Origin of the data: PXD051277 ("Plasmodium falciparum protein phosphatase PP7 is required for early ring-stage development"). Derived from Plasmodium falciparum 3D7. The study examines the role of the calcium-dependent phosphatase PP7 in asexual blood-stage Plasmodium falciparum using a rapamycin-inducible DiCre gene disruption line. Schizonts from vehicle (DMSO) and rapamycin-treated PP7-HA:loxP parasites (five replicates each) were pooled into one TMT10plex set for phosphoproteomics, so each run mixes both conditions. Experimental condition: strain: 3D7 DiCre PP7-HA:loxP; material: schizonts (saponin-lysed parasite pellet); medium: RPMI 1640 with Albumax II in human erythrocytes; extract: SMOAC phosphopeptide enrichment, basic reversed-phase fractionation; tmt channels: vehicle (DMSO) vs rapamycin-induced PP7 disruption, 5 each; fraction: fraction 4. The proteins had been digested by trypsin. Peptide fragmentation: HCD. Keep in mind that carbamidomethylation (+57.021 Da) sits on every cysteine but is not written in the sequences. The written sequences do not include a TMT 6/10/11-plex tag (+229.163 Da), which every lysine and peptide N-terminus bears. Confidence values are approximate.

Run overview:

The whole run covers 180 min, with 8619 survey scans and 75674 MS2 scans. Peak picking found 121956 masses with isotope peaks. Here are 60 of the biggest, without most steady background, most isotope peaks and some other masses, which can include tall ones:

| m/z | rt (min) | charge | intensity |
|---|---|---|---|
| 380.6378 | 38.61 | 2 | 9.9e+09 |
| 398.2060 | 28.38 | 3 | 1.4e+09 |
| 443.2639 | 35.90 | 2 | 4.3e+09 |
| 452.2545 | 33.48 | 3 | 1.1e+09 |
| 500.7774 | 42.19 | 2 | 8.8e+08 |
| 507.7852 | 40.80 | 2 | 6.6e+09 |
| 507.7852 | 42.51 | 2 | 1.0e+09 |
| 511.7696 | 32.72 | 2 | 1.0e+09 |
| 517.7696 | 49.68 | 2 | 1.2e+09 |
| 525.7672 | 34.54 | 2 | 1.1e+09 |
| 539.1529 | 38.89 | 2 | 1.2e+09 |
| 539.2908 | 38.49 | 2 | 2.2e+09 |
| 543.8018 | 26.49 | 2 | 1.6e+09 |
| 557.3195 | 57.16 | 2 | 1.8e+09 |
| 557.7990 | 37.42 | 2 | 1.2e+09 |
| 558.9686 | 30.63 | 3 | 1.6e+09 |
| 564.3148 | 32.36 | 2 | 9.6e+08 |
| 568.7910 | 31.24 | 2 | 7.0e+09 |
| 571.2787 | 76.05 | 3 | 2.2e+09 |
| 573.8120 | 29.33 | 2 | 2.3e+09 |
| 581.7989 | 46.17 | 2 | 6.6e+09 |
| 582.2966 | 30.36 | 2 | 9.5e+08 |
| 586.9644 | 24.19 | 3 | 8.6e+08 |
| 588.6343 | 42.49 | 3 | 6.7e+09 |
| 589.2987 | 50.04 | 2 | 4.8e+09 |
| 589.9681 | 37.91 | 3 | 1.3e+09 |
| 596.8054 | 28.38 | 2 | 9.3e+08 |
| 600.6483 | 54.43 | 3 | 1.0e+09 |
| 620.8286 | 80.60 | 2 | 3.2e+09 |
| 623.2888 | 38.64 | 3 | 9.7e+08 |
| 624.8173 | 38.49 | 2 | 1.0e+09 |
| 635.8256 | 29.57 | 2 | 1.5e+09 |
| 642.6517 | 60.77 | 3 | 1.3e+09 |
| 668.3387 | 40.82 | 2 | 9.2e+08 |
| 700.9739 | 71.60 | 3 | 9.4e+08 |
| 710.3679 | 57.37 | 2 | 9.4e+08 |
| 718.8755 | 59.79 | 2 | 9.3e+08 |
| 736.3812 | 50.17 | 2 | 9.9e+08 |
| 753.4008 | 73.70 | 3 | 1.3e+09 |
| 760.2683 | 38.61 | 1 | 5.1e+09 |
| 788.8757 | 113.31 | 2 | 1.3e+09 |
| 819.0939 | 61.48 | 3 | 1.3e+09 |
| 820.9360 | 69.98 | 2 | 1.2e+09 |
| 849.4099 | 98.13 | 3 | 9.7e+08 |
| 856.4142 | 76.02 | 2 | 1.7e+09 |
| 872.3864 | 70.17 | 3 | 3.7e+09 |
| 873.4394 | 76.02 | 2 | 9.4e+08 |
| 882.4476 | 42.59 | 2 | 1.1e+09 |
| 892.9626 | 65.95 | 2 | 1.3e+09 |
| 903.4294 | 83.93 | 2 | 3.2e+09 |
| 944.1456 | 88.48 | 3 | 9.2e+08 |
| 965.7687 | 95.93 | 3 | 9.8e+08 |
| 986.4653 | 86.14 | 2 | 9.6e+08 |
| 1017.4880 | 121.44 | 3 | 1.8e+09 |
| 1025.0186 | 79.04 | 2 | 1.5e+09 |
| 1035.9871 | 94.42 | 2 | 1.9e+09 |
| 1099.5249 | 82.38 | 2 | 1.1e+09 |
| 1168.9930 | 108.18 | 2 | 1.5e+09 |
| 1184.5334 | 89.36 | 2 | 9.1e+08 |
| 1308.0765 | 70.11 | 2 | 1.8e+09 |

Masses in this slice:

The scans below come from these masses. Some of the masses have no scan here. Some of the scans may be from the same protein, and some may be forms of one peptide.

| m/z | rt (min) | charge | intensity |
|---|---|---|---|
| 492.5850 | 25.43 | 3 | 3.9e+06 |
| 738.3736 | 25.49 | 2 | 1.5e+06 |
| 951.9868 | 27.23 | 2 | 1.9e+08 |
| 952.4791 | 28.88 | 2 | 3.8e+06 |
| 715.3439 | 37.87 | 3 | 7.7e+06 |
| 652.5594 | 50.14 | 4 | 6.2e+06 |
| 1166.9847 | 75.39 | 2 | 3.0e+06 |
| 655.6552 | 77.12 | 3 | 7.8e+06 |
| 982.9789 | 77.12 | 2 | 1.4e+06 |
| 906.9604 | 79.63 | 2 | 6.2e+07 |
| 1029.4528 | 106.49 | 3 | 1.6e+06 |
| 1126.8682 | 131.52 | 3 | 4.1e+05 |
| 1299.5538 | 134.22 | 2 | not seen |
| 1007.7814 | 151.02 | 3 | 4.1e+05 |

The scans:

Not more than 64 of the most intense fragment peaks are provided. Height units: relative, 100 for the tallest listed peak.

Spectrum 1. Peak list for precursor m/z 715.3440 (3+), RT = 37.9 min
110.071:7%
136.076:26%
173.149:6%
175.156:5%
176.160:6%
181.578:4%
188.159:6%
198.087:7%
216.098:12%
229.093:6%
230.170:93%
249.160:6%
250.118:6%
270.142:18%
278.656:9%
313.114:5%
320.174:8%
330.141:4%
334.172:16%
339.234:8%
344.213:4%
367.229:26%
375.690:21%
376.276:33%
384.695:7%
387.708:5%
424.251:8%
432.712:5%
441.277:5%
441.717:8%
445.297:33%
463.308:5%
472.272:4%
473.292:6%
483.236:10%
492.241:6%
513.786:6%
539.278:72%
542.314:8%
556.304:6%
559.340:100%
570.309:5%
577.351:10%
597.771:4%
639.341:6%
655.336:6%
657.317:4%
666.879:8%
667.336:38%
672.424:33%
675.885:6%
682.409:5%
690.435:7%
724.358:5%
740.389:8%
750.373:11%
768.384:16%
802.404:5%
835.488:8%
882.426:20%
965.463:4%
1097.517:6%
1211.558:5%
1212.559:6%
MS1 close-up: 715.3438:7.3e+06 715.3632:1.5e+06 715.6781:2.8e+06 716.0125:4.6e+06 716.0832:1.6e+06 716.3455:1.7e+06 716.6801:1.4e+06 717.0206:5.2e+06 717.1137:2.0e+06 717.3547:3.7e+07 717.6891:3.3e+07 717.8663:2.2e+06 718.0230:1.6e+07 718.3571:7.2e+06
Proposed peptide: HGDQTNTNNYINS[Phospho]K (confidence 99%)
Peak labels: 110.071 is imm H, 136.076 is imm Y, 198.087 is internal-TN-H2O, 216.098 is internal-TN, 229.093 is internal-NN, 230.170 is tag ion, 270.142 is b3^2, 330.141 is internal-NTN, 334.172 is b4^2, 339.234 is a1, 367.229 is b1, 375.690 is b5-H2O^2, 376.276 is y1, 384.695 is b5^2, 424.251 is b2, 432.712 is b6-H2O^2, 441.717 is b6^2, 445.297 is y2-H3PO4, 483.236 is b7-H2O^2, 492.241 is b7^2, 539.278 is b3, 559.340 is y3-H3PO4, 597.771 is b9-NH3^2, 639.341 is a4, 657.317 is y3, 667.336 is b4, 672.424 is y4-H3PO4, 740.389 is a5, 750.373 is b5-H2O, 768.384 is b5, 835.488 is y5-H3PO4, 882.426 is b6, 965.463 is b7-H2O, 1097.517 is b8, 1211.558 is b9, 1212.559 is b9+i

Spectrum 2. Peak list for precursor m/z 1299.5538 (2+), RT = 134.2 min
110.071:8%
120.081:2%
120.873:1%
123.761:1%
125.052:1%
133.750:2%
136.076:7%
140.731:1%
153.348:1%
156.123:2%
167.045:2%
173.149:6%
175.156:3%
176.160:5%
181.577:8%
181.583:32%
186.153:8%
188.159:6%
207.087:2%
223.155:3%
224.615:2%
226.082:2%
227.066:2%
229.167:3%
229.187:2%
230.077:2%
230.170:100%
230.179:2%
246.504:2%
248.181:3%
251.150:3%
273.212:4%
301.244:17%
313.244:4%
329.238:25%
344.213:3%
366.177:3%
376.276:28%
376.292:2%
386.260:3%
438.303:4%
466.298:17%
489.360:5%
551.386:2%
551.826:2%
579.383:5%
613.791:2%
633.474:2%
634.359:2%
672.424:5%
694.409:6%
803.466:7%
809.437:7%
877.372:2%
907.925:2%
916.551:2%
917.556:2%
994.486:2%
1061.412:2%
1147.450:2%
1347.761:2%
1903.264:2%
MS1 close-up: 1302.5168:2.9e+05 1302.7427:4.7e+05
Proposed peptide: VHIDDS[Phospho]DSY[Phospho]YIMS[Phospho]NIK (confidence 25%); else VHIDDS[Phospho]DS[Phospho]YYIMS[Phospho]NIK (confidence 20%); else VHIDDS[Phospho]DSYY[Phospho]IMS[Phospho]NIK (confidence 15%); else VHIDDSDS[Phospho]Y[Phospho]YIMS[Phospho]NIK (confidence 10%); else none of these (confidence 30%)
The site of the modification is ambiguous.
Peak labels, taking the likeliest candidate: 110.071 is imm H, 136.076 is imm Y, 230.170 is tag ion, 301.244 is a1, 329.238 is b1, 366.177 is internal-HID, 376.276 is y1, 438.303 is a2, 466.298 is b2, 489.360 is y2, 551.386 is a3, 579.383 is b3, 672.424 is y4-H3PO4, 694.409 is b4, 803.466 is y5-H3PO4, 809.437 is b5, 916.551 is y6-H3PO4, 917.556 is y6-H3PO4+i

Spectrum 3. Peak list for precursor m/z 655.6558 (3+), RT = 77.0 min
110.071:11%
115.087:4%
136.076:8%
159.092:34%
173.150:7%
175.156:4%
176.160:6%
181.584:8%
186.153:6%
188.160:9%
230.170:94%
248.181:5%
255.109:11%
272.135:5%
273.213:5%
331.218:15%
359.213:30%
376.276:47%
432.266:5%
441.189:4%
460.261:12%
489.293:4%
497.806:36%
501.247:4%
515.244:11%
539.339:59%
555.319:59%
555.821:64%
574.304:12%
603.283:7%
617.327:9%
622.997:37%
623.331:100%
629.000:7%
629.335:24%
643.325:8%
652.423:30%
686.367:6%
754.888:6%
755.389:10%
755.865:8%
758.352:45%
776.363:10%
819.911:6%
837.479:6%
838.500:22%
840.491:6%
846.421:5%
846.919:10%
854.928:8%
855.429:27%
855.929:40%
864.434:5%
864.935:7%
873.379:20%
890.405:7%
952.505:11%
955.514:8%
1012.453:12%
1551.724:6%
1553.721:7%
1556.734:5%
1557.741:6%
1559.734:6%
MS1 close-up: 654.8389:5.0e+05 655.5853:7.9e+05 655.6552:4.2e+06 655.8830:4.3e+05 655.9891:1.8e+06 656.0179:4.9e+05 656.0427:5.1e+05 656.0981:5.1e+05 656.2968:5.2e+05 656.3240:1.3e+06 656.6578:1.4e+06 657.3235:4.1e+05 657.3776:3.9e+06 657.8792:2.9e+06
Proposed peptide: ETNS[Phospho]DDRWLYK (confidence 99%)
Peak labels: 136.076 is imm Y, 159.092 is imm W, 230.170 is tag ion, 272.135 is internal-DR, 331.218 is a1, 359.213 is b1, 376.276 is y1, 432.266 is a2, 460.261 is b2, 489.293 is y5-NH3^2, 497.806 is y5^2, 515.244 is b7-H3PO4^2, 539.339 is y2, 555.319 is y6^2, 555.821 is y6^2+i, 574.304 is b3, 622.997 is prec-H3PO4^3, 643.325 is b4-H3PO4, 652.423 is y3, 754.888 is y10-H3PO4^2, 755.389 is y10-H3PO4^2+i, 758.352 is b5-H3PO4, 838.500 is y4, 873.379 is b6-H3PO4

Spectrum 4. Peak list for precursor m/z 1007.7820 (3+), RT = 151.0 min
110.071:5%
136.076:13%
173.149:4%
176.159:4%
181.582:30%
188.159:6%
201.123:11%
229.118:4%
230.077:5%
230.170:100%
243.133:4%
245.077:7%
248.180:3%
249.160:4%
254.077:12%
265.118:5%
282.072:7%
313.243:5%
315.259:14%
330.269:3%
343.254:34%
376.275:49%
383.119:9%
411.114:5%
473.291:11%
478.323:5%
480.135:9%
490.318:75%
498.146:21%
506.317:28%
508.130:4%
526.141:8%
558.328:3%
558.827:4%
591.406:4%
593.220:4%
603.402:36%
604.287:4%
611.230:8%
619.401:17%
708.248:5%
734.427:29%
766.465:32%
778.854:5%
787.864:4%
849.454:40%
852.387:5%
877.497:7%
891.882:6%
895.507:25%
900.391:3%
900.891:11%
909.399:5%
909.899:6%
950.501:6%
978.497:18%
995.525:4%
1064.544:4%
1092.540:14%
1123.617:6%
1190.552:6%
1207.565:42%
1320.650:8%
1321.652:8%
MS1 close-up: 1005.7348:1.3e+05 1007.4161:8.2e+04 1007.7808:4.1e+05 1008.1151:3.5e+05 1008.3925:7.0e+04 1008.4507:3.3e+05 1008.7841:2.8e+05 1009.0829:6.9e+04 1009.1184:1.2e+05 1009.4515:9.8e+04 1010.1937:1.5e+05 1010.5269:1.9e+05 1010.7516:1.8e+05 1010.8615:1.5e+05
Proposed peptide: IYLDDENDLS[Phospho]S[Phospho]DEDIEYINK (confidence 99%)
Peak labels: 136.076 is imm Y, 201.123 is internal-LD-CO, 229.118 is internal-LD, 230.077 is internal-ND, 230.170 is tag ion, 243.133 is internal-IE, 245.077 is internal-DE, 315.259 is a1, 343.254 is b1, 376.275 is y1, 473.291 is y2-NH3, 478.323 is a2, 490.318 is y2, 506.317 is b2, 591.406 is a3, 603.402 is y3, 619.401 is b3, 734.427 is b4, 766.465 is y4, 849.454 is b5, 877.497 is y5-H2O, 895.507 is y5, 950.501 is a6, 978.497 is b6, 1064.544 is a7, 1092.540 is b7, 1123.617 is y7, 1207.565 is b8, 1320.650 is b9, 1321.652 is b9+i

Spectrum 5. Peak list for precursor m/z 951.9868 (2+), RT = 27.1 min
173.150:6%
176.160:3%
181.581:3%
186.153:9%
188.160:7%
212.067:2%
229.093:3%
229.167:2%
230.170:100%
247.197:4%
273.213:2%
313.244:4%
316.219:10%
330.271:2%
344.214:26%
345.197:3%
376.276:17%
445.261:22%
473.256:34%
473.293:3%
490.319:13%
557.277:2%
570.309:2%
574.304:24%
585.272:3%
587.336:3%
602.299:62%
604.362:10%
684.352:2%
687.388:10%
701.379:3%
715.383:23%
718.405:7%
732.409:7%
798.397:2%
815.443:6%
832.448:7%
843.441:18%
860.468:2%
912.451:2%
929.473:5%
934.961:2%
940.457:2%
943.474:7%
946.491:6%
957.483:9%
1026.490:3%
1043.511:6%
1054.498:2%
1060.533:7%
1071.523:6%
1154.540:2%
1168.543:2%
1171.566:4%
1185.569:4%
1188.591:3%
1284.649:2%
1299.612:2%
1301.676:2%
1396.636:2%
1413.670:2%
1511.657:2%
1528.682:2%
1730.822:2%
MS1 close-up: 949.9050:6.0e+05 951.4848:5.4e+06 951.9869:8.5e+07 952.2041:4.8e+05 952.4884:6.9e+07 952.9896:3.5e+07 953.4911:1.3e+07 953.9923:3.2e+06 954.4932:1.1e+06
Proposed peptide: NEELQNNNNNNK (confidence 99%)
Peak labels: 229.093 is internal-NN, 230.170 is tag ion, 316.219 is a1, 344.214 is b1, 376.276 is y1, 445.261 is a2, 473.256 is b2, 473.293 is y2-NH3, 490.319 is y2, 574.304 is a3, 585.272 is b3-NH3, 587.336 is y3-NH3, 602.299 is b3, 604.362 is y3, 687.388 is a4, 701.379 is y4-NH3, 715.383 is b4, 718.405 is y4, 815.443 is a5, 832.448 is y5, 843.441 is b5, 929.473 is y6-NH3, 940.457 is b6-NH3, 943.474 is prec-NH3^2, 946.491 is y6, 957.483 is b6, 1043.511 is y7-NH3, 1054.498 is b7-NH3, 1060.533 is y7, 1071.523 is b7, 1168.543 is b8-NH3, 1171.566 is y8-NH3, 1185.569 is b8, 1188.591 is y8, 1284.649 is y9-NH3, 1299.612 is b9, 1301.676 is y9, 1396.636 is b10-NH3

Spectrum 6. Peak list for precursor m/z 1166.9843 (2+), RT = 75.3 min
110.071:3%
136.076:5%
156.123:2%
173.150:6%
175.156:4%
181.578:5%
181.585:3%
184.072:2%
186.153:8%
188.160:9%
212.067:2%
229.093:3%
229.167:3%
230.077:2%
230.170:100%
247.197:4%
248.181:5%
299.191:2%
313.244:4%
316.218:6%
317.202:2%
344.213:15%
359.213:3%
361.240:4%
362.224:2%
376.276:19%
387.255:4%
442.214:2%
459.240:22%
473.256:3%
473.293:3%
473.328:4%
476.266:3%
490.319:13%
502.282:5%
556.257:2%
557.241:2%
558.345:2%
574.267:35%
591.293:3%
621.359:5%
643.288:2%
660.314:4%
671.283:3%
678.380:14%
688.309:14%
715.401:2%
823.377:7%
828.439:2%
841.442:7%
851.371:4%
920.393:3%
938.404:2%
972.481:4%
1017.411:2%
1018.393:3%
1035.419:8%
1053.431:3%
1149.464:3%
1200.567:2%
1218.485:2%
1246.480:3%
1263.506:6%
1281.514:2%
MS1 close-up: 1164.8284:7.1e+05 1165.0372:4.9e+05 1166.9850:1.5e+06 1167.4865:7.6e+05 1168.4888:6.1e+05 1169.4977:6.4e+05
Proposed peptide: NDDNYS[Phospho]DNNMYGMNK (confidence 99%)
Peak labels: 136.076 is imm Y, 229.093 is internal-NN, 230.077 is internal-DN, 230.170 is tag ion, 316.218 is a1, 344.213 is b1, 376.276 is y1, 442.214 is b2-NH3, 459.240 is b2, 473.293 is y2-NH3, 490.319 is y2, 556.257 is b3-H2O, 557.241 is b3-NH3, 574.267 is b3, 621.359 is y3, 660.314 is a4, 671.283 is b4-NH3, 678.380 is y4, 688.309 is b4, 823.377 is a5, 841.442 is y5, 851.371 is b5, 920.393 is b6-H3PO4, 972.481 is y6, 1035.419 is b7-H3PO4, 1149.464 is b8-H3PO4, 1200.567 is y8, 1263.506 is b9-H3PO4

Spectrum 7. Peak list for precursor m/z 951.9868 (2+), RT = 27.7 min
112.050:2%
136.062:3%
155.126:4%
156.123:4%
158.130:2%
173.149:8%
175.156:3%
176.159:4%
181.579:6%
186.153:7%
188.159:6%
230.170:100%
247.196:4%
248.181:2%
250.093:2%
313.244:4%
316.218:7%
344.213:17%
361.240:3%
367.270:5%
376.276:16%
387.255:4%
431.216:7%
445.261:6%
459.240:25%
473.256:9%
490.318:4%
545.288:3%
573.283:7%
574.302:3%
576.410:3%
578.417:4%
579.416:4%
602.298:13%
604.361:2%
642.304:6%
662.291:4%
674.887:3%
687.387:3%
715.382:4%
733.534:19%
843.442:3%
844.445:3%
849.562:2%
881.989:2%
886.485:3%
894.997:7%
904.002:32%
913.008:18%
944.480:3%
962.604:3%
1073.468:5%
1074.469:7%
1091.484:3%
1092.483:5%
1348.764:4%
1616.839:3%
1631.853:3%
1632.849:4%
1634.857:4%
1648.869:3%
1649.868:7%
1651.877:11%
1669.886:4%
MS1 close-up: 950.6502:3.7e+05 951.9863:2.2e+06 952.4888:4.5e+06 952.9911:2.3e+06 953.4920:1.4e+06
Same precursor as scan 5. Shared peaks include that scan's b1, b2, b3, b4, b5, y1, y2 and y3.
Proposed peptide: NEELQNNNNNNK (confidence 99%)
Peak labels: 230.170 is tag ion, 316.218 is a1, 344.213 is b1, 376.276 is y1, 445.261 is a2, 473.256 is b2, 490.318 is y2, 574.302 is a3, 602.298 is b3, 604.361 is y3, 687.387 is a4, 715.382 is b4, 843.442 is b5

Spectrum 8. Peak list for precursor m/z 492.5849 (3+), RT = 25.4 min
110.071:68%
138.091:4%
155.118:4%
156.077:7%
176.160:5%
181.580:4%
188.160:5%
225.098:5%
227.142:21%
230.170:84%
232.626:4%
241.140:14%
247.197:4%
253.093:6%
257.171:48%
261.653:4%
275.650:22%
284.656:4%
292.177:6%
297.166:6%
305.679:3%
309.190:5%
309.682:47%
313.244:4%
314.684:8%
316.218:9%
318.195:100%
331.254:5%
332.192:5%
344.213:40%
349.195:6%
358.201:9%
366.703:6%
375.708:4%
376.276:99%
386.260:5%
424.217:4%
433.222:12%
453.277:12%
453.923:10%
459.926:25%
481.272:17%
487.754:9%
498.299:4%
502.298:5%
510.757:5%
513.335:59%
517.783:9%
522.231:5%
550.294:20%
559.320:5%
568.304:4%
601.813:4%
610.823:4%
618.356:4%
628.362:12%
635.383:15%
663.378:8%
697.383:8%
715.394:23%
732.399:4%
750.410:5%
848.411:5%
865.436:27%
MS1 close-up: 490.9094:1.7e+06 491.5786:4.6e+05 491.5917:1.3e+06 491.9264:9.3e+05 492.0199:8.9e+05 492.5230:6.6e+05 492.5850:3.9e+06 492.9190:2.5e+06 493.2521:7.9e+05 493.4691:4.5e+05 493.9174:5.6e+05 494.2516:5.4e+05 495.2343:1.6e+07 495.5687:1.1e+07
Proposed peptide: NHS[Phospho]ISDHK (confidence 99%)
Peak labels: 110.071 is imm H, 225.098 is internal-DH-CO, 230.170 is tag ion, 232.626 is b2-NH3^2, 241.140 is b2^2, 253.093 is internal-DH, 257.171 is y2^2, 275.650 is b3-H3PO4^2, 305.679 is y3-H2O^2, 314.684 is y3^2, 316.218 is a1, 332.192 is b4-H3PO4^2, 344.213 is b1, 349.195 is y4-H2O^2, 358.201 is y4^2, 375.708 is b5-H3PO4^2, 376.276 is y1, 433.222 is b6-H3PO4^2, 453.277 is a2, 459.926 is prec-H3PO4^3, 481.272 is b2, 513.335 is y2, 517.783 is y7-H3PO4^2, 550.294 is b3-H3PO4, 628.362 is y3, 663.378 is b4-H3PO4, 697.383 is y4-H2O, 715.394 is y4, 750.410 is b5-H3PO4, 865.436 is b6-H3PO4

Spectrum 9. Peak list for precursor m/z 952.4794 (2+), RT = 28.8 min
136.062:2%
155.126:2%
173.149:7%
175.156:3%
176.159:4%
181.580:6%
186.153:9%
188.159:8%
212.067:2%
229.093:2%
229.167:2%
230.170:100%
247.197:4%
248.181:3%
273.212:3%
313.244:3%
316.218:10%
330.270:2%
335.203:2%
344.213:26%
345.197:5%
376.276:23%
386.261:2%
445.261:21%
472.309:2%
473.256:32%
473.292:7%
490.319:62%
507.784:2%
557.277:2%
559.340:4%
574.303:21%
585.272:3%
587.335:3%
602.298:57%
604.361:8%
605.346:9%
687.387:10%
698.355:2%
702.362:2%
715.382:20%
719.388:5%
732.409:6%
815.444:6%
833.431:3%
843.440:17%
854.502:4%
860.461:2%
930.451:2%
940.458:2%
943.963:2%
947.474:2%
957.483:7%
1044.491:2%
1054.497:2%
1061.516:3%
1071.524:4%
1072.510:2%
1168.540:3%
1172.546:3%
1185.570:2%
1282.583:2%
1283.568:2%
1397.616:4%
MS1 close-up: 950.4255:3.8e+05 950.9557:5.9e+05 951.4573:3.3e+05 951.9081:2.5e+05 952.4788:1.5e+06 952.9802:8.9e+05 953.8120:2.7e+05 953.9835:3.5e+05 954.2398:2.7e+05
Compared with scan 5, this peptide measures about 0.99 Da heavier. Shared peaks include that scan's b3, b4, b5, b6, b7, b8, y1 and y2. Moved by the same mass: scan 5's y3 to 605.346, y4 to 719.388, y5 to 833.431, y6 to 947.474, y7 to 1061.516.
Proposed peptide: NEELQNNNNN[Deamidated]NK (confidence 80%); else NEELQNNNN[Deamidated]NNK (confidence 15%)
The site of the modification is ambiguous.
Peak labels, taking the likeliest candidate: 229.093 is internal-NN, 230.170 is tag ion, 316.218 is a1, 344.213 is b1, 376.276 is y1, 445.261 is a2, 472.309 is y2-H2O, 473.256 is b2, 473.292 is y2-NH3, 490.319 is y2, 574.303 is a3, 585.272 is b3-NH3, 587.335 is y3-H2O, 602.298 is b3, 605.346 is y3, 687.387 is a4, 698.355 is b4-NH3, 702.362 is y4-NH3, 715.382 is b4, 719.388 is y4, 815.444 is a5, 833.431 is y5, 843.440 is b5, 930.451 is y6-NH3, 940.458 is b6-NH3, 943.963 is prec-NH3^2, 947.474 is y6, 957.483 is b6, 1044.491 is y7-NH3, 1054.497 is b7-NH3, 1061.516 is y7, 1071.524 is b7, 1168.540 is b8-NH3, 1172.546 is y8-NH3, 1185.570 is b8, 1282.583 is b9-NH3, 1397.616 is b10-NH3

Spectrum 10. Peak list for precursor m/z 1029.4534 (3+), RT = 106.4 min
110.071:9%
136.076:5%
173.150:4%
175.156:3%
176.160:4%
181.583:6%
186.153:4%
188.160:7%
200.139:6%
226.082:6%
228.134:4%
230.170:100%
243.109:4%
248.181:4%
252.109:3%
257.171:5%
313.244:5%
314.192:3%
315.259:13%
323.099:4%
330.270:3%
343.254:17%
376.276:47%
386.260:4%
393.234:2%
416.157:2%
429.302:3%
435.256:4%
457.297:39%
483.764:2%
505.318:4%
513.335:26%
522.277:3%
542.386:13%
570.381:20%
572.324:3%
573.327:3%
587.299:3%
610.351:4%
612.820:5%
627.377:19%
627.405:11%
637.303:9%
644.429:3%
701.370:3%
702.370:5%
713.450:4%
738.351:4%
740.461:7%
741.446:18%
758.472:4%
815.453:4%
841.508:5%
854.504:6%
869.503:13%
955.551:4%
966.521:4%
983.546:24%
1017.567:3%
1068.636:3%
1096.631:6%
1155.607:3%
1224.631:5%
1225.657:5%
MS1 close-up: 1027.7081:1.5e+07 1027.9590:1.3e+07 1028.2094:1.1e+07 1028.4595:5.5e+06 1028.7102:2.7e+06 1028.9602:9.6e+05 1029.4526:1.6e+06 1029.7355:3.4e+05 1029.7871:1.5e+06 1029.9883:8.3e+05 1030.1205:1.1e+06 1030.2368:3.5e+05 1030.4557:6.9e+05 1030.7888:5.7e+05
Proposed peptide: INIGNQNIENNDS[Phospho]S[Phospho]S[Phospho]YNINHK (confidence 85%); else none of these (confidence 15%)
Peak labels: 110.071 is imm H, 136.076 is imm Y, 200.139 is internal-NI-CO, 228.134 is internal-NI, 230.170 is tag ion, 243.109 is internal-NQ, 252.109 is internal-NH, 257.171 is y2^2, 314.192 is y3^2, 315.259 is a1, 343.254 is b1, 376.276 is y1, 429.302 is a2, 457.297 is b2, 513.335 is y2, 542.386 is a3, 570.381 is b3, 610.351 is y3-NH3, 627.377 is y3, 627.405 is b4, 713.450 is a5, 740.461 is y4, 741.446 is b5, 841.508 is a6, 854.504 is y5, 869.503 is b6, 955.551 is a7, 966.521 is b7-NH3, 983.546 is b7, 1017.567 is y6, 1068.636 is a8, 1096.631 is b8

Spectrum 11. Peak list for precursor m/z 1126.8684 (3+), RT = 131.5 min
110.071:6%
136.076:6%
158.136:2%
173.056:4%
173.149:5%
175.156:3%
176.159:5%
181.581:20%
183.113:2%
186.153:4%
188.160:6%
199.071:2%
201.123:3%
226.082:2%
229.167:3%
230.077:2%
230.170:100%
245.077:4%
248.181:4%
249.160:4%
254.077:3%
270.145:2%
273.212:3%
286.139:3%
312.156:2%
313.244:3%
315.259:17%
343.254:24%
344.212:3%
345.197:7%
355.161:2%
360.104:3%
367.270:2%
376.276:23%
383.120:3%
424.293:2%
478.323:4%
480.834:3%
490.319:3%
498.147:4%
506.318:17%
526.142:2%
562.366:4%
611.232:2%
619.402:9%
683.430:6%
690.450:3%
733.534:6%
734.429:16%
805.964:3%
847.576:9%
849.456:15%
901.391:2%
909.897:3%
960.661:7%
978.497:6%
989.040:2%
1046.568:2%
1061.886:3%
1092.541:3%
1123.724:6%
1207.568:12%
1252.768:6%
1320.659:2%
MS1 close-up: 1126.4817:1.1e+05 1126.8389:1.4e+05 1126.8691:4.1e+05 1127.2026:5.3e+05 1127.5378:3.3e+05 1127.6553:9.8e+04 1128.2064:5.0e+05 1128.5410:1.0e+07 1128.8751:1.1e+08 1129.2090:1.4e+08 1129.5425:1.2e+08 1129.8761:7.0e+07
Compared with scan 4, the neutral mass is about 357.26 Da heavier. The peaks in common include scan 4's b3, b4, b5, b6, b7, b8, b9 and y1. Shifted by that mass: scan 4's y2 to 847.576 (y3 here), y3 to 960.661 (y4 here), y4 to 1123.724 (y5 here), y5 to 1252.768 (y6 here).
Proposed peptide: IYLDDENDLS[Phospho]S[Phospho]DEDIEYINKK (confidence 99%)
Peak labels: 136.076 is imm Y, 230.077 is internal-ND, 230.170 is tag ion, 245.077 is internal-DE, 315.259 is a1, 343.254 is b1, 360.104 is internal-DDE, 367.270 is y2^2, 376.276 is y1, 424.293 is y3^2, 478.323 is a2, 480.834 is y4^2, 506.318 is b2, 562.366 is y5^2, 619.402 is b3, 683.430 is y7^2, 733.534 is y2, 734.429 is b4, 847.576 is y3, 849.456 is b5, 960.661 is y4, 978.497 is b6, 1092.541 is b7, 1123.724 is y5, 1207.568 is b8, 1252.768 is y6, 1320.659 is b9

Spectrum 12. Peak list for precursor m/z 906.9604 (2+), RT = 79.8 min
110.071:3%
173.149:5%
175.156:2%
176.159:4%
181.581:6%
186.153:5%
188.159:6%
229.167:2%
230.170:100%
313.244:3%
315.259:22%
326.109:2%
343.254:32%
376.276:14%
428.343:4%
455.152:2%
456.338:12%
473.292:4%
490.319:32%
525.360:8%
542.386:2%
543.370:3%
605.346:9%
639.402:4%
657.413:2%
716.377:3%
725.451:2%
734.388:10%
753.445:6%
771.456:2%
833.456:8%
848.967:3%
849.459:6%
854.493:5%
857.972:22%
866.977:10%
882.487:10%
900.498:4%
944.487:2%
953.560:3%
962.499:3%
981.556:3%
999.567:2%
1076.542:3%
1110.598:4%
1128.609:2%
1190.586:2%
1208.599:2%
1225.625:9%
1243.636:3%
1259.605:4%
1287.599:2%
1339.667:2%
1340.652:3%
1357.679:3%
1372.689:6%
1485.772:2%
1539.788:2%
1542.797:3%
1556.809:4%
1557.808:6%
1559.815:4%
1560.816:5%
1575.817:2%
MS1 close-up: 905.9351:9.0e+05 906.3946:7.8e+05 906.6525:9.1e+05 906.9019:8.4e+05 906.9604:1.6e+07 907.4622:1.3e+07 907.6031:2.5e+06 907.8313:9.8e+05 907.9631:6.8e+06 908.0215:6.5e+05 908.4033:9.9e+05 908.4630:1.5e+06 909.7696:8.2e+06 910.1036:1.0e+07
Proposed peptide: LLS[Phospho]NNEVEDNK (confidence 99%)
Peak labels: 230.170 is tag ion, 315.259 is a1, 343.254 is b1, 376.276 is y1, 428.343 is a2, 456.338 is b2, 473.292 is y2-NH3, 490.319 is y2, 525.360 is b3-H3PO4, 605.346 is y3, 639.402 is b4-H3PO4, 716.377 is y4-H2O, 734.388 is y4, 753.445 is b5-H3PO4, 833.456 is y5, 857.972 is prec-H3PO4^2, 882.487 is b6-H3PO4, 944.487 is y6-H2O, 962.499 is y6, 981.556 is b7-H3PO4, 1076.542 is y7, 1110.598 is b8-H3PO4, 1190.586 is y8, 1225.625 is b9-H3PO4, 1259.605 is y9-H3PO4, 1339.667 is b10-H3PO4, 1372.689 is y10-H3PO4

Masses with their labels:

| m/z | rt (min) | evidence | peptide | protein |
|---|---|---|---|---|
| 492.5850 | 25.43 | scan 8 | NHS[Phospho]ISDHK | Potassium channel domain-containing protein (Q8ILA3) |
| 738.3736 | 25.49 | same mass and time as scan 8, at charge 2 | NHS[Phospho]ISDHK | Potassium channel domain-containing protein (Q8ILA3) |
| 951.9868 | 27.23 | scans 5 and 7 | NEELQNNNNNNK | proRS |
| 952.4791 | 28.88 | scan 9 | NEELQNNNNN[Deamidated]NK (site uncertain) | proRS |
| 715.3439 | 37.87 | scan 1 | HGDQTNTNNYINS[Phospho]K | Potassium channel domain-containing protein (Q8ILA3) |
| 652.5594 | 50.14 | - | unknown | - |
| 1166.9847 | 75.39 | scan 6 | NDDNYS[Phospho]DNNMYGMNK | Potassium channel domain-containing protein (Q8ILA3) |
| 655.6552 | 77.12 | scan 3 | ETNS[Phospho]DDRWLYK | Potassium channel domain-containing protein (Q8ILA3) |
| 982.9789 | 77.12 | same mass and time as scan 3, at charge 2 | ETNS[Phospho]DDRWLYK | Potassium channel domain-containing protein (Q8ILA3) |
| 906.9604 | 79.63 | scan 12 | LLS[Phospho]NNEVEDNK | proRS |
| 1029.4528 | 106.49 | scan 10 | INIGNQNIENNDS[Phospho]S[Phospho]S[Phospho]YNINHK | Potassium channel domain-containing protein (Q8ILA3) |
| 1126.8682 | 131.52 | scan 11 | IYLDDENDLS[Phospho]S[Phospho]DEDIEYINKK | Potassium channel domain-containing protein (Q8ILA3) |
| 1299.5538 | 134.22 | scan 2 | VHIDDS[Phospho]DSY[Phospho]YIMS[Phospho]NIK (only a guess) | Uncharacterized protein (Q8II41), if the peptide is right |
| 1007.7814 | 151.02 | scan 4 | IYLDDENDLS[Phospho]S[Phospho]DEDIEYINK | Potassium channel domain-containing protein (Q8ILA3) |

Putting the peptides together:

- Scans 1, 3, 4, 6, 8, 10 and 11: 7 peptides of Potassium channel domain-containing protein (PF3D7_1436100, Q8ILA3). These scans cover residues 150-163, 196-210, 379-399, 1024-1044, 1048-1058 and 1464-1471 of its 1949 residues.
- Scans 5, 7, 9 and 12: 2 peptides of Proline--tRNA ligase (proRS, Q8I5R7). These scans cover residues 199-210 and 235-245 of its 746 residues.